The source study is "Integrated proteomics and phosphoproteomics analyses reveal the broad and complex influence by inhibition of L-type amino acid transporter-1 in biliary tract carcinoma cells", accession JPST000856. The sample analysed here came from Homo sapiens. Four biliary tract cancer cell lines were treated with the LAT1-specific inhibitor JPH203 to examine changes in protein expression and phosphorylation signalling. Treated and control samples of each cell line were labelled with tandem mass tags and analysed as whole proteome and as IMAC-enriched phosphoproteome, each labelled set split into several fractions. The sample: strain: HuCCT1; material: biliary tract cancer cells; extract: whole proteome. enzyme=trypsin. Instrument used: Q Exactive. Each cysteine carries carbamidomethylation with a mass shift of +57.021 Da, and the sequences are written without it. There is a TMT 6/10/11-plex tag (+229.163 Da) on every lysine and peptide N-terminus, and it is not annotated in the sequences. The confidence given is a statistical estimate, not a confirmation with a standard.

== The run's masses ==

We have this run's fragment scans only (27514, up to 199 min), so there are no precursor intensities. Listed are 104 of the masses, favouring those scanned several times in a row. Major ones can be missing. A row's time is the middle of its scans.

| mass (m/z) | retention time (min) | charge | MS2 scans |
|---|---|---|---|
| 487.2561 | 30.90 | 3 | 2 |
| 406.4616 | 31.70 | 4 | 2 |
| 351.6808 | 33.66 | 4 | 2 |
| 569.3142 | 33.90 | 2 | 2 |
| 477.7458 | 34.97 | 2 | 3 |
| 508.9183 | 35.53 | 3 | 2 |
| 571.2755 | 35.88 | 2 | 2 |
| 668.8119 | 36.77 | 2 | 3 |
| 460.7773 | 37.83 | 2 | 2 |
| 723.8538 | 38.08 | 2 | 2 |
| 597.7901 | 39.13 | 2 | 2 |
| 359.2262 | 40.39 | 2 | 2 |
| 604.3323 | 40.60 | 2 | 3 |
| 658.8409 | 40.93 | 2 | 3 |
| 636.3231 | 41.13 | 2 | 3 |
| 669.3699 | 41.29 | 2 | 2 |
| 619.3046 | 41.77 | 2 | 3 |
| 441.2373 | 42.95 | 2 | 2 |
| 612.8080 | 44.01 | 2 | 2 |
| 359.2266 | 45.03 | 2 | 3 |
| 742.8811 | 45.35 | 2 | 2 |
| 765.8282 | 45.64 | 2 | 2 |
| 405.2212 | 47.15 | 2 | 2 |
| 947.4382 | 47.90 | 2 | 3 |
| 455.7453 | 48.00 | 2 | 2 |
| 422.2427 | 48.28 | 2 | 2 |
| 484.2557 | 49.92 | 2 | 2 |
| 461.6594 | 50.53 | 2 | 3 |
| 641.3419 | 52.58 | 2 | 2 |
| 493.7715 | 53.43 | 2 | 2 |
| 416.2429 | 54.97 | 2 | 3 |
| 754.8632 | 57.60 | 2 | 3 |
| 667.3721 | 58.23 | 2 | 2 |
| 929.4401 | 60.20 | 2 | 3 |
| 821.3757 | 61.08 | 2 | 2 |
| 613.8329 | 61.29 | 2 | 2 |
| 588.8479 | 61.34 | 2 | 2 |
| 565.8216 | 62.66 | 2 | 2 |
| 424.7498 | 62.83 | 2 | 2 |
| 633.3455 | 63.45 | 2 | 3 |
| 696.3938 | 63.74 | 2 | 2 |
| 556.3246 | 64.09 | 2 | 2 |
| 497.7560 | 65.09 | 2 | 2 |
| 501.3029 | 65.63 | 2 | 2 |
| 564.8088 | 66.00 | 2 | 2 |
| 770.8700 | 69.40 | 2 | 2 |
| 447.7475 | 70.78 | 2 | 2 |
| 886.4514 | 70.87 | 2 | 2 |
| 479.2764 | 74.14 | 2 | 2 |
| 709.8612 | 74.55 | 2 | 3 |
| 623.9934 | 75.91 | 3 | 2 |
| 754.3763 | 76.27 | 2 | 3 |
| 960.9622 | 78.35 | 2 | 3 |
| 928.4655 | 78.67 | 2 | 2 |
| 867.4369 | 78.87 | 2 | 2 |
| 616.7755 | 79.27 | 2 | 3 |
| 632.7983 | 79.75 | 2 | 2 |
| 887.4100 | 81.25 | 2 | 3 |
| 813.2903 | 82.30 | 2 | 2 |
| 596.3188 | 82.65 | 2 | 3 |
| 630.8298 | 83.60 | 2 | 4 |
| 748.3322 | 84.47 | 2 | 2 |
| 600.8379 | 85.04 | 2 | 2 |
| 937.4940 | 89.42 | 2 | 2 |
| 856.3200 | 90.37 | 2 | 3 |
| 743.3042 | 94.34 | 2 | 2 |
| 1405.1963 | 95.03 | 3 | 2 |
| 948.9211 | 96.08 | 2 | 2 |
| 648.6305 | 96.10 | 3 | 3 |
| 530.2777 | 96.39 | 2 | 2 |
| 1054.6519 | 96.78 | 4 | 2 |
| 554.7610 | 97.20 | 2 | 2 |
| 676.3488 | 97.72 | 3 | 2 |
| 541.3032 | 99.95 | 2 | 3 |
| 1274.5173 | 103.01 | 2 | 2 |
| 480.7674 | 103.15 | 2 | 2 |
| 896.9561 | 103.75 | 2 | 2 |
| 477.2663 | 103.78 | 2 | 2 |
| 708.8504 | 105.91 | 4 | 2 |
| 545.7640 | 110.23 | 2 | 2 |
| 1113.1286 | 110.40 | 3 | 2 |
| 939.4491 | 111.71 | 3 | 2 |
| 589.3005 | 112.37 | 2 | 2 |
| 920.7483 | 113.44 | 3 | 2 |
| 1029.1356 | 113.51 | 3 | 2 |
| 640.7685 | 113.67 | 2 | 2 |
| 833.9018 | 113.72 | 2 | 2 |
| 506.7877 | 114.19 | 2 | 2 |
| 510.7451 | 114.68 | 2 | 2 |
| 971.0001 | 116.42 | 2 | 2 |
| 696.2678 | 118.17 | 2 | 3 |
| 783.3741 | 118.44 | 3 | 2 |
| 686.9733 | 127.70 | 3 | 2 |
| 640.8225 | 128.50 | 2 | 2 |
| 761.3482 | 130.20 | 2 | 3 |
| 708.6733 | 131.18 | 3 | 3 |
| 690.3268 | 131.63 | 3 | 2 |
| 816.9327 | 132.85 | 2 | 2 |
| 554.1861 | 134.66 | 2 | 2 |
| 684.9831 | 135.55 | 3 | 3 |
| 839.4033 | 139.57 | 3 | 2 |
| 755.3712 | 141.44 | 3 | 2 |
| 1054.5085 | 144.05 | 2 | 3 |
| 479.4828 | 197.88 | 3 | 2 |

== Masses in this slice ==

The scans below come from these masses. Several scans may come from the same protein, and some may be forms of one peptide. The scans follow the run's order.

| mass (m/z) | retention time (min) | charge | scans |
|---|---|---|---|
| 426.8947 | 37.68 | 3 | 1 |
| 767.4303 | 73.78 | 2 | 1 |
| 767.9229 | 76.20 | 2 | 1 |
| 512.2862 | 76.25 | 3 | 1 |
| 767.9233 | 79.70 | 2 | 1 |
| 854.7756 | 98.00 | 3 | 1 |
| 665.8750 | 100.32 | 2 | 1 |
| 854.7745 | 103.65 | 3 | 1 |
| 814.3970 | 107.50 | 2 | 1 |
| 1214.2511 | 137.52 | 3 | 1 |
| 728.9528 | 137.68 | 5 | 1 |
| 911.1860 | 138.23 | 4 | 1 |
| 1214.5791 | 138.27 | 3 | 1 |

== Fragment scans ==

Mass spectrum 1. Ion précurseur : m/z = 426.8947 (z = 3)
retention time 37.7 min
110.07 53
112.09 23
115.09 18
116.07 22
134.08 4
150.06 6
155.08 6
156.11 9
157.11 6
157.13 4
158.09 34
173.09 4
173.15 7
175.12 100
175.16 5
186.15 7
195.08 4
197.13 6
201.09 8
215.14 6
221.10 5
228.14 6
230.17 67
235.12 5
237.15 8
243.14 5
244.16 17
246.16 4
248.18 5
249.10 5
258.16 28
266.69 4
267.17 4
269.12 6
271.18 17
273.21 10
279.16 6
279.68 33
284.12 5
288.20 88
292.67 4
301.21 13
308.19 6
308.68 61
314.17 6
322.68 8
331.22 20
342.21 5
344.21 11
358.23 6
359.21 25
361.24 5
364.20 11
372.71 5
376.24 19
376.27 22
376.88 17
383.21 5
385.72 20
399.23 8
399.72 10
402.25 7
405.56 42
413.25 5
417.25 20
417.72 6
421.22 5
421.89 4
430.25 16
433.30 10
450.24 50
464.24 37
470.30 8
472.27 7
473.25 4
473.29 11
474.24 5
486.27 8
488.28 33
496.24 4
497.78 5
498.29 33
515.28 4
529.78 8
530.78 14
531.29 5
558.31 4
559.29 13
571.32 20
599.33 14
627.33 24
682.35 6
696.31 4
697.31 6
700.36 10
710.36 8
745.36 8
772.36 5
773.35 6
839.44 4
Matched peaks: 175.12 = y1 +R, 288.20 = y2 +I, 417.25 = y3 +E, 488.28 = y4 +A, 359.21 = b1 +E, 258.16 = b2²⁺ +R, 322.68 = b3²⁺ +E, 496.24 = b6²⁺ +M(+15.99)AE, 157.11 = y1-H2O, 158.09 = y1-NH3, 271.18 = y2-NH3, 399.23 = y3-H2O, 571.32 = y5-CH4SO, 700.36 = y6-CH4SO, 498.29 = b2-NH3, 627.33 = b3-NH3, 314.17 = b3-NH3²⁺, 331.22 = a1, 405.56 = prec-CH4SO³⁺, 421.22 = prec-NH3³⁺, 112.09 = immonium R-NH3, 230.17 = cleaved tag
Top candidate: EREM(+15.99)AEIR
Est. probability: 99%
Source protein: Lamin-B1 (LMNB1, P20700)

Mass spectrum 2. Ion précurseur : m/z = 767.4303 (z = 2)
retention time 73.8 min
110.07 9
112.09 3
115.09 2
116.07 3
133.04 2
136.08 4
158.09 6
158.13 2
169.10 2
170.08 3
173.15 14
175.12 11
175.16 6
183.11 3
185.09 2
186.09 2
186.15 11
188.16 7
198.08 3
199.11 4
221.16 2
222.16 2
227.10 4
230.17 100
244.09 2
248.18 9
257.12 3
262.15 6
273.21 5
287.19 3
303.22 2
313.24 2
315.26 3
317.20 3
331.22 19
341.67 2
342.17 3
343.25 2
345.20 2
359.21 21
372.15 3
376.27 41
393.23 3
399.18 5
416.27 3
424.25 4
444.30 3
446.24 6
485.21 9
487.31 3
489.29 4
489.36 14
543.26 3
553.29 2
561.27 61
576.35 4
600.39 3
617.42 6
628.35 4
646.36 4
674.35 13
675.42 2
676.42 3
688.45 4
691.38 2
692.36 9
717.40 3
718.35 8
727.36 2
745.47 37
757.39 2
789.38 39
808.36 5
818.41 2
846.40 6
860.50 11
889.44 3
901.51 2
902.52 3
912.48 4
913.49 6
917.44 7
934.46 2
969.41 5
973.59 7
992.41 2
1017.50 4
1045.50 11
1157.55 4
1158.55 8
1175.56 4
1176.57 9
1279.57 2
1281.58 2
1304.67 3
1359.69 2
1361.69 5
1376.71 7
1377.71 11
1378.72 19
Matched peaks: 376.27 = y1 +K, 489.36 = y2 +I, 617.42 = y3 +Q, 688.45 = y4 +A, 745.47 = y5 +G, 860.50 = y6 +N(+0.98), 973.59 = y7 +L, 359.21 = b1 +E, 446.24 = b2 +S, 561.27 = b3 +D, 674.35 = b4 +L, 789.38 = b5 +N(+0.98), 846.40 = b6 +G, 917.44 = b7 +A, 1045.50 = b8 +Q, 600.39 = y3-NH3, 543.26 = b3-H2O, 331.22 = a1, 646.36 = a4, 818.41 = a6, 889.44 = a7, 1017.50 = a8, 244.09 = internal N(+0.98)GA, 257.12 = internal GAQ, 372.15 = internal N(+0.98)GAQ, 230.17 = cleaved tag
Top candidate: ESDLN(+0.98)GAQIK
Est. probability: 99%
Source protein: Lamin-B1 (LMNB1, P20700)

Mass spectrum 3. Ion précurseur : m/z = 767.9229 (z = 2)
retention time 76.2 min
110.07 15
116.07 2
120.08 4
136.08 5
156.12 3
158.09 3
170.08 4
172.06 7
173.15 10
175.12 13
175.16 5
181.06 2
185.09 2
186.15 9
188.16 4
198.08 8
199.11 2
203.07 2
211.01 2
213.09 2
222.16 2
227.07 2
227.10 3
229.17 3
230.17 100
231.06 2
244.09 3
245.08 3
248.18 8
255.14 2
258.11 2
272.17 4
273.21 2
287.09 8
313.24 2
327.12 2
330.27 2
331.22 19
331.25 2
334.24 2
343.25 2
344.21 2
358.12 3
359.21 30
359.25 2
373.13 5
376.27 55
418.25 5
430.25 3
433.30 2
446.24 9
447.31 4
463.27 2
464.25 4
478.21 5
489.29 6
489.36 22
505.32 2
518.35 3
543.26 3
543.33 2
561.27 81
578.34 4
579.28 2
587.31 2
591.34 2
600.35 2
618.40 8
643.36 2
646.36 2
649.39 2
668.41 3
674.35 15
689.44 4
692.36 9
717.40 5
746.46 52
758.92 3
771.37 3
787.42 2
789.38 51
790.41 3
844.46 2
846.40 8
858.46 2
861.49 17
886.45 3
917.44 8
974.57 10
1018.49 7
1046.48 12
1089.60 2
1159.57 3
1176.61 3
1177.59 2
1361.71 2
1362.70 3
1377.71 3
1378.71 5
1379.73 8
Against scan 2, the neutral mass is about 0.99 Da heavier. Recurring here: scan 2's b2, b3, b4, b5, b6, b7, y1 and y2. Shifted by that mass: that scan's b8 to 1046.48, y3 to 618.40, y4 to 689.44, y5 to 746.46, y6 to 861.49.
Matched peaks: 376.27 = y1 +K, 489.36 = y2 +I, 618.40 = y3 +Q(+0.98), 689.44 = y4 +A, 746.46 = y5 +G, 861.49 = y6 +N(+0.98), 974.57 = y7 +L, 1089.60 = y8 +D, 359.21 = b1 +E, 446.24 = b2 +S, 561.27 = b3 +D, 674.35 = b4 +L, 789.38 = b5 +N(+0.98), 846.40 = b6 +G, 917.44 = b7 +A, 1046.48 = b8 +Q(+0.98), 1159.57 = b9 +I, 359.25 = y1-NH3, 844.46 = y6-NH3, 543.26 = b3-H2O, 771.37 = b5-H2O, 331.22 = a1, 418.25 = a2, 646.36 = a4, 1018.49 = a8, 758.92 = prec-H2O²⁺, 203.07 = internal SD, 244.09 = internal N(+0.98)GA, 258.11 = internal GAQ(+0.98), 373.13 = internal N(+0.98)GAQ(+0.98), 230.17 = cleaved tag
Top candidate: ESDLN(+0.98)GAQ(+0.98)IK
Est. probability: 99%
Source protein: Lamin-B1 (LMNB1, P20700)

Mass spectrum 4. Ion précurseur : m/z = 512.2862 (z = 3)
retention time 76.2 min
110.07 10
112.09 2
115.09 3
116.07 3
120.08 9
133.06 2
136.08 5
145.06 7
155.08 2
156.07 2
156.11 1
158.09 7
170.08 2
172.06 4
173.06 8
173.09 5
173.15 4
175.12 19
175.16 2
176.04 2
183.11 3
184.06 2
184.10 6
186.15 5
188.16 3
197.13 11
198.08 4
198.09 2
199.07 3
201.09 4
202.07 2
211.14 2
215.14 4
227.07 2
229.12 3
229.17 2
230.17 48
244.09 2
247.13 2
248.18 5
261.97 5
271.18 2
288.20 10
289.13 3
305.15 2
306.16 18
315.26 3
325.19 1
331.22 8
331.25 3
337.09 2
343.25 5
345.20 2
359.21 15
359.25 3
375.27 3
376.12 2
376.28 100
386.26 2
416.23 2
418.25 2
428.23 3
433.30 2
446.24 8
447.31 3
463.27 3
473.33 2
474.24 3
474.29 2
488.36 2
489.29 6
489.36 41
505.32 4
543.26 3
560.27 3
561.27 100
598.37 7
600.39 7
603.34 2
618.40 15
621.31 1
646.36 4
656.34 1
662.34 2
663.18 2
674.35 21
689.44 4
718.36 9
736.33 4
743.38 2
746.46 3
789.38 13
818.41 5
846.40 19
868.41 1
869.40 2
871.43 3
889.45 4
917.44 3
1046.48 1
The same neutral mass as scan 3, in a different charge state and at about the same time. Shared peaks include scan 3's b6, b7, b8, y1, y2, y3, y4 and y5.
Matched peaks: 376.28 = y1 +K, 489.36 = y2 +I, 618.40 = y3 +Q(+0.98), 689.44 = y4 +A, 746.46 = y5 +G, 359.21 = b1 +E, 446.24 = b2 +S, 561.27 = b3 +D, 674.35 = b4 +L, 789.38 = b5 +N(+0.98), 846.40 = b6 +G, 917.44 = b7 +A, 1046.48 = b8 +Q(+0.98), 359.25 = y1-NH3, 600.39 = y3-H2O, 428.23 = b2-H2O, 543.26 = b3-H2O, 656.34 = b4-H2O, 331.22 = a1, 418.25 = a2, 646.36 = a4, 818.41 = a6, 889.45 = a7, 145.06 = internal N(+0.98)G-CO, 173.06 = internal N(+0.98)G, 173.09 = internal AQ(+0.98)-CO, 201.09 = internal AQ(+0.98), 229.12 = internal DL, 244.09 = internal N(+0.98)GA, 230.17 = cleaved tag
Top candidate: ESDLN(+0.98)GAQ(+0.98)IK
Est. probability: 99%
Source protein: Lamin-B1 (LMNB1, P20700)

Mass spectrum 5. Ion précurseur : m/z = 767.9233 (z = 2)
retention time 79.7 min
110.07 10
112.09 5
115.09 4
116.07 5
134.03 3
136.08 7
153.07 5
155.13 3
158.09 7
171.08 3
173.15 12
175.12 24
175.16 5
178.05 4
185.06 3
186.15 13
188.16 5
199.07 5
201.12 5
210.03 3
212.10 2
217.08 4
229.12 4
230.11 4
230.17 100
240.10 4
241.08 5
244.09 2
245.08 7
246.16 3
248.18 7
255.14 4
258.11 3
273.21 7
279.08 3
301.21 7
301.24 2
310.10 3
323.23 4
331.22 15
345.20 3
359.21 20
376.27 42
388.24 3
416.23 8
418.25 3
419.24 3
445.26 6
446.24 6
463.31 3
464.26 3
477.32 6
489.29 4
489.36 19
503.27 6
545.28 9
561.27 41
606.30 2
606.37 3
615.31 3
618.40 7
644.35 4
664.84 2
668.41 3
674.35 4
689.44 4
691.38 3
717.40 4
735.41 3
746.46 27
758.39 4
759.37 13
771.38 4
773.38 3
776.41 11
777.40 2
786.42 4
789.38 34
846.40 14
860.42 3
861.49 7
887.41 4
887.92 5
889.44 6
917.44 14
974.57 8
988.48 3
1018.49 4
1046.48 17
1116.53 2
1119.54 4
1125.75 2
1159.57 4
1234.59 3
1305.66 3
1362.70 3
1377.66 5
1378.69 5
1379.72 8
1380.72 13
Same precursor as scan 3, but 4 min later. Recurring here: that scan's b9, y1, y2, y3, y4, y5, y6 and y7.
Matched peaks: 376.27 = y1 +K, 489.36 = y2 +I, 618.40 = y3 +Q(+0.98), 689.44 = y4 +A, 746.46 = y5 +G, 861.49 = y6 +N(+0.98), 974.57 = y7 +L, 359.21 = b1 +E, 446.24 = b2 +S, 561.27 = b3 +D, 674.35 = b4 +L, 789.38 = b5 +N(+0.98), 846.40 = b6 +G, 917.44 = b7 +A, 1046.48 = b8 +Q(+0.98), 1159.57 = b9 +I, 771.38 = b5-H2O, 331.22 = a1, 418.25 = a2, 889.44 = a7, 1018.49 = a8, 244.09 = internal N(+0.98)GA, 258.11 = internal GAQ(+0.98), 230.17 = cleaved tag
Top candidate: ESDLN(+0.98)GAQ(+0.98)IK
Est. probability: 99%
Source protein: Lamin-B1 (LMNB1, P20700)

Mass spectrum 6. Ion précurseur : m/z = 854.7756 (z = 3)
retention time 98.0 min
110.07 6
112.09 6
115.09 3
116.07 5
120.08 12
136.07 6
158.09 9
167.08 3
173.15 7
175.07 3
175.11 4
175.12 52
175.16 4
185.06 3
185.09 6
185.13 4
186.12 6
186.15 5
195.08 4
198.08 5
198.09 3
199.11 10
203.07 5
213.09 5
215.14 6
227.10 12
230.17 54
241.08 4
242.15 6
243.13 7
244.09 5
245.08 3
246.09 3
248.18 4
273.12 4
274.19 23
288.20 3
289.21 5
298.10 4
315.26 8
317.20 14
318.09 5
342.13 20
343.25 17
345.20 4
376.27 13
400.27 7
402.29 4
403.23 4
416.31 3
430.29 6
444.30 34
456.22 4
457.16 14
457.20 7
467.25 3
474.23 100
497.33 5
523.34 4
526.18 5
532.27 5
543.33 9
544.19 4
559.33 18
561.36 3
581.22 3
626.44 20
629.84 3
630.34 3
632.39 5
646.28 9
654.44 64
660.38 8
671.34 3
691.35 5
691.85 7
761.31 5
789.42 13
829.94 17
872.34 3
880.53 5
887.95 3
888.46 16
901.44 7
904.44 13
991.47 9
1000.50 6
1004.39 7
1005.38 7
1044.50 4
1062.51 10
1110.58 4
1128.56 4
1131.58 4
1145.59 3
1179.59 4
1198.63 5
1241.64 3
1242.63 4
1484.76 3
Matched peaks: 175.12 = y1 +R, 274.19 = y2 +V, 403.23 = y3 +E, 532.27 = y4 +E, 1145.59 = y9, 629.84 = y10²⁺ +L, 829.94 = y14²⁺, 317.20 = b1 +S, 430.29 = b2 +L, 559.33 = b3 +E, 660.38 = b4 +T, 789.42 = b5 +E, 904.44 = b6 +N(+0.98), 991.47 = b7 +S, 1062.51 = b8 +A, 158.09 = y1-NH3, 671.34 = y5-NH3, 901.44 = y7-NH3, 1000.50 = y8-NH3, 1128.56 = y9-NH3, 1241.64 = y10-NH3, 1044.50 = b8-H2O, 289.21 = a1, 402.29 = a2, 112.09 = immonium R-NH3, 230.17 = cleaved tag, 630.34 = y10²⁺ 13C, 1242.63 = y10-NH3 13C
Top candidate: SLETEN(+0.98)SALQ(+0.98)LQVTEREEVR
Est. probability: 98%
Source protein: Lamin-B1 (LMNB1, P20700)

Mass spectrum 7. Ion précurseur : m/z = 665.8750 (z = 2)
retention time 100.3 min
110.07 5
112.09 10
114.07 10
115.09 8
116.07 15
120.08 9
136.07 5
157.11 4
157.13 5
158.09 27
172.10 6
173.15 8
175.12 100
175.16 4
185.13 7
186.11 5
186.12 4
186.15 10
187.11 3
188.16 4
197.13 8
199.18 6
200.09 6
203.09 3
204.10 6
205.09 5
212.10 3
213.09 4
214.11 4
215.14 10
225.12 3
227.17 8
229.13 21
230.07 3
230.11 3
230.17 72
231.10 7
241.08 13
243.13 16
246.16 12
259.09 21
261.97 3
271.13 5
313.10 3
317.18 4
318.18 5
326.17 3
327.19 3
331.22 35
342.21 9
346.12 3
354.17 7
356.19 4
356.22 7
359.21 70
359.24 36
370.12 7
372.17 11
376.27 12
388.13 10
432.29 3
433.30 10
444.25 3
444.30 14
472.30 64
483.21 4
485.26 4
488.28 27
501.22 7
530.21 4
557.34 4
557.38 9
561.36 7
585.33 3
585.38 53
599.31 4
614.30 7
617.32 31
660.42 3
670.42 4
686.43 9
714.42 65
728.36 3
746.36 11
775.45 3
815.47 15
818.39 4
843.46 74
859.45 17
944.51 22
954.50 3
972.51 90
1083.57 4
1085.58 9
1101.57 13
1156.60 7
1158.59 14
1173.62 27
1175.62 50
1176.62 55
Matched peaks: 175.12 = y1 +R, 359.24 = y3 +AL, 488.28 = y4 +E, 617.32 = y5 +E, 746.36 = y6 +E, 859.45 = y7 +L, 472.30 = b2 +IE, 585.38 = b3 +L, 714.42 = b4 +E, 843.46 = b5 +E, 972.51 = b6 +E, 157.11 = y1-H2O, 158.09 = y1-NH3, 342.21 = y3-NH3, 599.31 = y5-H2O, 728.36 = y6-H2O, 954.50 = b6-H2O, 444.30 = a2, 557.38 = a3, 686.43 = a4, 815.47 = a5, 944.51 = a6, 157.13 = internal AL-CO, 185.13 = internal AL, 215.14 = internal EL-CO, 225.12 = internal EL-H2O, 231.10 = internal EE-CO, 241.08 = internal EE-H2O, 243.13 = internal EL, 259.09 = internal EE, 354.17 = internal ELE-H2O, 370.12 = internal EEE-H2O, 372.17 = internal ELE, 388.13 = internal EEE, 501.22 = internal ELEE, 112.09 = immonium R-NH3, 230.17 = cleaved tag
Top candidate: IELEEEALR
Est. probability: 45%

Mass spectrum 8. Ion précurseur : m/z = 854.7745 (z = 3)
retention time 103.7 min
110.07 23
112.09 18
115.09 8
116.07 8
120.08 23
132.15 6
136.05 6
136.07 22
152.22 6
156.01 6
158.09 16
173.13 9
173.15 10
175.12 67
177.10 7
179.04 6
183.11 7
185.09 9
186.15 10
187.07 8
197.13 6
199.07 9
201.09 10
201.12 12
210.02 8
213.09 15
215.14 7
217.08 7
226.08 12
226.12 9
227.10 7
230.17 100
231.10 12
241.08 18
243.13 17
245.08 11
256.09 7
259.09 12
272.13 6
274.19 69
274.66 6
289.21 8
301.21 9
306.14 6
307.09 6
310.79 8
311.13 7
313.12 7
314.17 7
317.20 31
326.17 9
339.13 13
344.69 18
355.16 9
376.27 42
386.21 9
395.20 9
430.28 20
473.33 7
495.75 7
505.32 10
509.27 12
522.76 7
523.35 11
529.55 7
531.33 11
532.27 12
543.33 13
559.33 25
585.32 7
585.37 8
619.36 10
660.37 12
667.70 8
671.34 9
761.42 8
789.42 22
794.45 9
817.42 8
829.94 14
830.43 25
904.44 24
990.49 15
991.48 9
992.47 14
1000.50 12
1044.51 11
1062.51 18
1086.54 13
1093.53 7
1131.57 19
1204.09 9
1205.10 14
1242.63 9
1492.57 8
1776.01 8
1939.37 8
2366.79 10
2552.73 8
The same precursor as scan 6, but 6 min later. A modification may sit on another residue here, which would move the fragments between the two sites. Recurring here: that scan's b5, b6, b7, b8, y1, y2, y4 and y14²⁺.
Matched peaks: 175.12 = y1 +R, 274.19 = y2 +V, 532.27 = y4 +EE, 344.69 = y5²⁺ +R, 817.42 = y6 +E, 509.27 = y8²⁺ +VT, 829.94 = y14²⁺, 317.20 = b1 +S, 430.28 = b2 +L, 559.33 = b3 +E, 660.37 = b4 +T, 789.42 = b5 +E, 904.44 = b6 +N(+0.98), 991.48 = b7 +S, 1062.51 = b8 +A, 158.09 = y1-NH3, 386.21 = y3-NH3, 671.34 = y5-NH3, 1000.50 = y8-NH3, 1242.63 = y10-NH3, 1044.51 = b8-H2O, 289.21 = a1, 531.33 = a3, 761.42 = a5, 112.09 = immonium R-NH3, 230.17 = cleaved tag, 830.43 = y14²⁺ 13C
Top candidate: SLETEN(+0.98)SALQLQ(+0.98)VTEREEVR
Est. probability: 95%
Alternative assignments: SLETEN(+0.98)SALQ(+0.98)LQVTEREEVR, 5%
These differ only in where the modification sits.
Source protein: Lamin-B1 (LMNB1, P20700)

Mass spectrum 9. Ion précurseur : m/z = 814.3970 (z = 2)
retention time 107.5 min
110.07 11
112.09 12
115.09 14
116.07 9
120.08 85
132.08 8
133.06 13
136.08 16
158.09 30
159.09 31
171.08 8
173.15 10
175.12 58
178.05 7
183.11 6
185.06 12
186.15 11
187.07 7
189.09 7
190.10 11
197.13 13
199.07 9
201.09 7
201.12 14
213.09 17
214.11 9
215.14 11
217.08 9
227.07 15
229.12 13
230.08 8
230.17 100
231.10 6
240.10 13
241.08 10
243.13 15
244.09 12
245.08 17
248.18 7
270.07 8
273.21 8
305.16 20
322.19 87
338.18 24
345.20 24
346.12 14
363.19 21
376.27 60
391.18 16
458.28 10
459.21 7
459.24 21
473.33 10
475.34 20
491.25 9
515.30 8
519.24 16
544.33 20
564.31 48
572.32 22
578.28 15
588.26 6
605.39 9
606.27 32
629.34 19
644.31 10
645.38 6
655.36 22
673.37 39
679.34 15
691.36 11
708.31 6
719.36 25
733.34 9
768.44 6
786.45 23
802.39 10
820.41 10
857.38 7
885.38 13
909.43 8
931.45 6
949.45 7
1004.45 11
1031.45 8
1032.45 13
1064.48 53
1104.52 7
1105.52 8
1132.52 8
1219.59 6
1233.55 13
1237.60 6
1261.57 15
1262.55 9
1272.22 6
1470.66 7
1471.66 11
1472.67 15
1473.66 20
Matched peaks: 175.12 = y1 +R, 322.19 = y2 +F, 564.31 = y4 +LE, 679.34 = y5 +D, 909.43 = y7 +TE, 519.24 = b2 +CQ(+0.98), 606.27 = b3 +S, 719.36 = b4 +L, 820.41 = b5 +T, 949.45 = b6 +E, 1064.48 = b7 +D, 158.09 = y1-NH3, 305.16 = y2-NH3, 588.26 = b3-H2O, 802.39 = b5-H2O, 491.25 = a2, 578.28 = a3, 691.36 = a4, 346.12 = internal TED, 459.21 = internal LTED, 112.09 = immonium R-NH3, 120.08 = immonium F, 230.17 = cleaved tag
Top candidate: CQ(+0.98)SLTEDLEFR
Est. probability: 99%
Source protein: Lamin-B1 (LMNB1, P20700)

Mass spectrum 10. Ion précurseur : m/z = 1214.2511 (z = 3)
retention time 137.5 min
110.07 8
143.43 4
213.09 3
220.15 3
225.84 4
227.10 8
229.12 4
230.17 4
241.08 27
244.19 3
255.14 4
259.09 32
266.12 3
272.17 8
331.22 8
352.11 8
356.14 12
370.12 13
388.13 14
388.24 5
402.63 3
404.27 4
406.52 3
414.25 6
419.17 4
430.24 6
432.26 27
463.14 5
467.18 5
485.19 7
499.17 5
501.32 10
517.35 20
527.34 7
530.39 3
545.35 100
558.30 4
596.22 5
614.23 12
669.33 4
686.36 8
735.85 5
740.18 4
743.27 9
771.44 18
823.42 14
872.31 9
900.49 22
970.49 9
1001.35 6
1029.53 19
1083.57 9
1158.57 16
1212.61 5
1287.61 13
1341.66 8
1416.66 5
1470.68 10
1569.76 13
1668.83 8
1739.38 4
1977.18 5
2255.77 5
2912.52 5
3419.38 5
Matched peaks: 272.17 = y2 +PR, 430.24 = y4 +GT, 558.30 = y5 +Q, 686.36 = y6 +Q, 823.42 = y7 +H, 970.49 = y8 +F, 1083.57 = y9 +L, 1212.61 = y10 +E, 1341.66 = y11 +E, 1470.68 = y12 +E, 735.85 = y12²⁺, 1569.76 = y13 +V, 1668.83 = y14 +V, 331.22 = b1 +T, 432.26 = b2 +T, 545.35 = b3 +I, 771.44 = b5 +PE, 900.49 = b6 +E, 1029.53 = b7 +E, 1158.57 = b8 +E, 1287.61 = b9 +E, 1416.66 = b10 +E, 255.14 = y2-NH3, 669.33 = y6-NH3, 414.25 = b2-H2O, 527.34 = b3-H2O, 404.27 = a2, 517.35 = a3, 227.10 = internal PE, 229.12 = internal VE, 241.08 = internal EE-H2O, 259.09 = internal EE, 266.12 = internal HQ, 356.14 = internal PEE, 370.12 = internal EEE-H2O, 388.13 = internal EEE, 485.19 = internal PEEE, 614.23 = internal PEEEE, 743.27 = internal PEEEEE, 110.07 = immonium H, 230.17 = cleaved tag
Top candidate: TTIPEEEEEEEEAAGVVVEEELFHQQGTPR
Est. probability: 99%
Source protein: Lamin-B1 (LMNB1, P20700)

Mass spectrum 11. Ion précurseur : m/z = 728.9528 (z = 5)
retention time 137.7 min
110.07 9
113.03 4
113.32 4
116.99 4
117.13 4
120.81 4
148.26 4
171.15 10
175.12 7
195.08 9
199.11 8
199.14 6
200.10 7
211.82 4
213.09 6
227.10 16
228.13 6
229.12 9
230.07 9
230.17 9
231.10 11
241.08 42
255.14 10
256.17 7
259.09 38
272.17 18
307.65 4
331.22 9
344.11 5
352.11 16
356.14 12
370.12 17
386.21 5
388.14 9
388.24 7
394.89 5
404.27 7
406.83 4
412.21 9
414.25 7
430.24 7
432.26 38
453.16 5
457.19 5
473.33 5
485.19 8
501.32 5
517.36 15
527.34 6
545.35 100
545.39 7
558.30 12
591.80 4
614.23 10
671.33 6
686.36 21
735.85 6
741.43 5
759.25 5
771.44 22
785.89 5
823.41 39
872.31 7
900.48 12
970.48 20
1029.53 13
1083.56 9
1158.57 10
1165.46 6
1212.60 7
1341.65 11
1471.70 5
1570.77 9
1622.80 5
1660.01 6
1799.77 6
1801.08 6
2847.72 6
Same neutral mass as scan 10, at another charge and at about the same time. Shared peaks include that scan's y5, y6, y7, y8, y9, y10, y11 and y12²⁺.
Matched peaks: 175.12 = y1 +R, 272.17 = y2 +P, 430.24 = y4 +GT, 558.30 = y5 +Q, 686.36 = y6 +Q, 823.41 = y7 +H, 412.21 = y7²⁺, 970.48 = y8 +F, 1083.56 = y9 +L, 1212.60 = y10 +E, 1341.65 = y11 +E, 671.33 = y11²⁺, 735.85 = y12²⁺ +E, 331.22 = b1 +T, 432.26 = b2 +T, 545.35 = b3 +I, 771.44 = b5 +PE, 900.48 = b6 +E, 1029.53 = b7 +E, 1158.57 = b8 +E, 255.14 = y2-NH3, 414.25 = b2-H2O, 527.34 = b3-H2O, 404.27 = a2, 517.36 = a3, 171.15 = internal VV-CO, 199.11 = internal TP, 199.14 = internal VV, 200.10 = internal AAG, 227.10 = internal PE, 228.13 = internal AGV, 229.12 = internal VE, 231.10 = internal EE-CO, 241.08 = internal EE-H2O, 256.17 = internal GVV, 259.09 = internal EE, 356.14 = internal PEE, 370.12 = internal EEE-H2O, 388.14 = internal EEE, 485.19 = internal PEEE, 614.23 = internal PEEEE, 110.07 = immonium H, 230.17 = cleaved tag
Top candidate: TTIPEEEEEEEEAAGVVVEEELFHQQGTPR
Est. probability: 99%
Source protein: Lamin-B1 (LMNB1, P20700)

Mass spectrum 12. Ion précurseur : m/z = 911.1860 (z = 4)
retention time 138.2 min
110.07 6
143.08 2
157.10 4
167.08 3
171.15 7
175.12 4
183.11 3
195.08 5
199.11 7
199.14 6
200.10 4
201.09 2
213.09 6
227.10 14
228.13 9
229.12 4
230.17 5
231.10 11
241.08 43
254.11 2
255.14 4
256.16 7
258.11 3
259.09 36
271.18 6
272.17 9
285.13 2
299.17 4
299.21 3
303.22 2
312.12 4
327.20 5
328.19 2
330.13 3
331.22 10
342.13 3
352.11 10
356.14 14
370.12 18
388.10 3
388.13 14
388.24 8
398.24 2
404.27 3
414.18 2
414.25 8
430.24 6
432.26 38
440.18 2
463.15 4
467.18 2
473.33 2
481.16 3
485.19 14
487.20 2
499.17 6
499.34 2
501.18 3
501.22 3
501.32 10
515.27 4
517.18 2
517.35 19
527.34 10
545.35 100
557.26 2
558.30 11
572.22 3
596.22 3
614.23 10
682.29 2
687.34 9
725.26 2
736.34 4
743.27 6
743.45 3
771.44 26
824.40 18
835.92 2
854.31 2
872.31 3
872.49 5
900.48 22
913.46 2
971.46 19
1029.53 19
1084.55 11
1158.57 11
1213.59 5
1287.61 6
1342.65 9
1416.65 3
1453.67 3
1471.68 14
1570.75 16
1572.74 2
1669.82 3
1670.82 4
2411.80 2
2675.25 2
Relative to scan 10, this peptide measures about 0.98 Da heavier. Shared peaks include scan 10's b6, b7, b8, b9, b10, y2, y4 and y5. Shifted by that mass: scan 10's y6 to 687.34, y7 to 824.40, y8 to 971.46, y9 to 1084.55, y10 to 1213.59.
Matched peaks: 175.12 = y1 +R, 272.17 = y2 +P, 430.24 = y4 +GT, 558.30 = y5 +Q, 687.34 = y6 +Q(+0.98), 824.40 = y7 +H, 971.46 = y8 +F, 1084.55 = y9 +L, 1213.59 = y10 +E, 1342.65 = y11 +E, 1471.68 = y12 +E, 736.34 = y12²⁺, 1570.75 = y13 +V, 1669.82 = y14 +V, 913.46 = y16²⁺ +GV, 331.22 = b1 +T, 432.26 = b2 +T, 545.35 = b3 +I, 771.44 = b5 +PE, 900.48 = b6 +E, 1029.53 = b7 +E, 1158.57 = b8 +E, 1287.61 = b9 +E, 1416.65 = b10 +E, 255.14 = y2-NH3, 1453.67 = y12-H2O, 414.25 = b2-H2O, 527.34 = b3-H2O, 303.22 = a1, 404.27 = a2, 517.35 = a3, 743.45 = a5, 872.49 = a6, 143.08 = internal AA, 157.10 = internal GV, 171.15 = internal VV-CO, 199.11 = internal TP, 199.14 = internal VV, 200.10 = internal AAG, 201.09 = internal EA, 227.10 = internal PE, 228.13 = internal AGV, 229.12 = internal VE, 231.10 = internal EE-CO, 241.08 = internal EE-H2O, 256.16 = internal GVV, 258.11 = internal Q(+0.98)Q, 259.09 = internal EE, 285.13 = internal FH, 299.17 = internal AAGV, 312.12 = internal EEA-H2O, 327.20 = internal AGVV, 328.19 = internal VVE, 330.13 = internal EEA, 356.14 = internal PEE, 370.12 = internal EEE-H2O, 388.13 = internal EEE, 414.18 = internal FHQ(+0.98), 485.19 = internal PEEE, 487.20 = internal VEEE, 501.22 = internal EEEL, 517.18 = internal EEEE, 614.23 = internal PEEEE, 743.27 = internal PEEEEE, 110.07 = immonium H, 230.17 = cleaved tag, 1670.82 = y14 13C
Top candidate: TTIPEEEEEEEEAAGVVVEEELFHQ(+0.98)QGTPR
Est. probability: 95%
Source protein: Lamin-B1 (LMNB1, P20700)

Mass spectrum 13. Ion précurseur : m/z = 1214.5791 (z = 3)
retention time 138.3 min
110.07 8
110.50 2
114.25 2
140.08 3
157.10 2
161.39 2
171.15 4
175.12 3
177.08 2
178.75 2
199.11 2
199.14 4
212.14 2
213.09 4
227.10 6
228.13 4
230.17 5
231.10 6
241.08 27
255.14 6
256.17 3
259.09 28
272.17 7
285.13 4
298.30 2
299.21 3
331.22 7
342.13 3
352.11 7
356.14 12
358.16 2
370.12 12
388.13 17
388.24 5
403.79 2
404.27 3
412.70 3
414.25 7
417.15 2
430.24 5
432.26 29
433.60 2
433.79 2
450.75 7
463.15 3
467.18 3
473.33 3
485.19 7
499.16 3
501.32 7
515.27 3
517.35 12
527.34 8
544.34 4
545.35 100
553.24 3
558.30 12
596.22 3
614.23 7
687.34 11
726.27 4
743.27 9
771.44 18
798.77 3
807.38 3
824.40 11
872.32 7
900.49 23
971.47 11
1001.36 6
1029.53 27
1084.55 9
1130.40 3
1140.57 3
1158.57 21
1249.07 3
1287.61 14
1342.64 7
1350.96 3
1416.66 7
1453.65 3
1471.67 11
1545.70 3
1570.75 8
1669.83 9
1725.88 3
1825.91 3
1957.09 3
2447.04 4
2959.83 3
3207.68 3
Same neutral mass as scan 12, in a different charge state and at about the same time. Shared peaks include that scan's y6, y7, y8, y9, y11, y12, y13 and y14.
Matched peaks: 175.12 = y1 +R, 272.17 = y2 +P, 430.24 = y4 +GT, 558.30 = y5 +Q, 687.34 = y6 +Q(+0.98), 824.40 = y7 +H, 412.70 = y7²⁺, 971.47 = y8 +F, 1084.55 = y9 +L, 1342.64 = y11 +EE, 1471.67 = y12 +E, 1570.75 = y13 +V, 1669.83 = y14 +V, 1825.91 = y16 +GV, 331.22 = b1 +T, 432.26 = b2 +T, 545.35 = b3 +I, 771.44 = b5 +PE, 900.49 = b6 +E, 1029.53 = b7 +E, 1158.57 = b8 +E, 1287.61 = b9 +E, 1416.66 = b10 +E, 1545.70 = b11 +E, 255.14 = y2-NH3, 807.38 = y7-NH3, 414.25 = b2-H2O, 527.34 = b3-H2O, 1140.57 = b8-H2O, 404.27 = a2, 517.35 = a3, 157.10 = internal GV, 171.15 = internal VV-CO, 199.11 = internal TP, 199.14 = internal VV, 227.10 = internal PE, 228.13 = internal AGV, 231.10 = internal EE-CO, 241.08 = internal EE-H2O, 256.17 = internal GVV, 259.09 = internal EE, 285.13 = internal FH, 356.14 = internal PEE, 358.16 = internal VEE, 370.12 = internal EEE-H2O, 388.13 = internal EEE, 485.19 = internal PEEE, 614.23 = internal PEEEE, 743.27 = internal PEEEEE, 110.07 = immonium H, 230.17 = cleaved tag
Top candidate: TTIPEEEEEEEEAAGVVVEEELFHQ(+0.98)QGTPR
Est. probability: 95%
Source protein: Lamin-B1 (LMNB1, P20700)

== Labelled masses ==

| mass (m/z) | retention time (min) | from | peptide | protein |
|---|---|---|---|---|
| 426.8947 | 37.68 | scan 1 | EREM(+15.99)AEIR | LMNB1 |
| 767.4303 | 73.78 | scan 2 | ESDLN(+0.98)GAQIK | LMNB1 |
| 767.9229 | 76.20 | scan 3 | ESDLN(+0.98)GAQ(+0.98)IK | LMNB1 |
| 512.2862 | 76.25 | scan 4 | ESDLN(+0.98)GAQ(+0.98)IK | LMNB1 |
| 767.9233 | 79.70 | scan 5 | ESDLN(+0.98)GAQ(+0.98)IK | LMNB1 |
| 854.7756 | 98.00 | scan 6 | SLETEN(+0.98)SALQ(+0.98)LQVTEREEVR | LMNB1 |
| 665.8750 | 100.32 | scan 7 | IELEEEALR (only a guess) | - |
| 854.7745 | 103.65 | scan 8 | SLETEN(+0.98)SALQLQ(+0.98)VTEREEVR (site uncertain) | LMNB1 |
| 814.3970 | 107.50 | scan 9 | CQ(+0.98)SLTEDLEFR | LMNB1 |
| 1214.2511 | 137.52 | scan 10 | TTIPEEEEEEEEAAGVVVEEELFHQQGTPR | LMNB1 |
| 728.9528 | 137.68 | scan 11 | TTIPEEEEEEEEAAGVVVEEELFHQQGTPR | LMNB1 |
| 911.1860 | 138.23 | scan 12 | TTIPEEEEEEEEAAGVVVEEELFHQ(+0.98)QGTPR | LMNB1 |
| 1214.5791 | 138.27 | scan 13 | TTIPEEEEEEEEAAGVVVEEELFHQ(+0.98)QGTPR | LMNB1 |

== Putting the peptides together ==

- Scans 1, 2, 3, 4, 5, 6, 8, 9, 10, 11, 12 and 13: 5 peptides of Lamin-B1 (LMNB1, P20700). These scans cover residues 52-71, 125-134, 198-208, 343-350 and 548-577 of its 586 residues.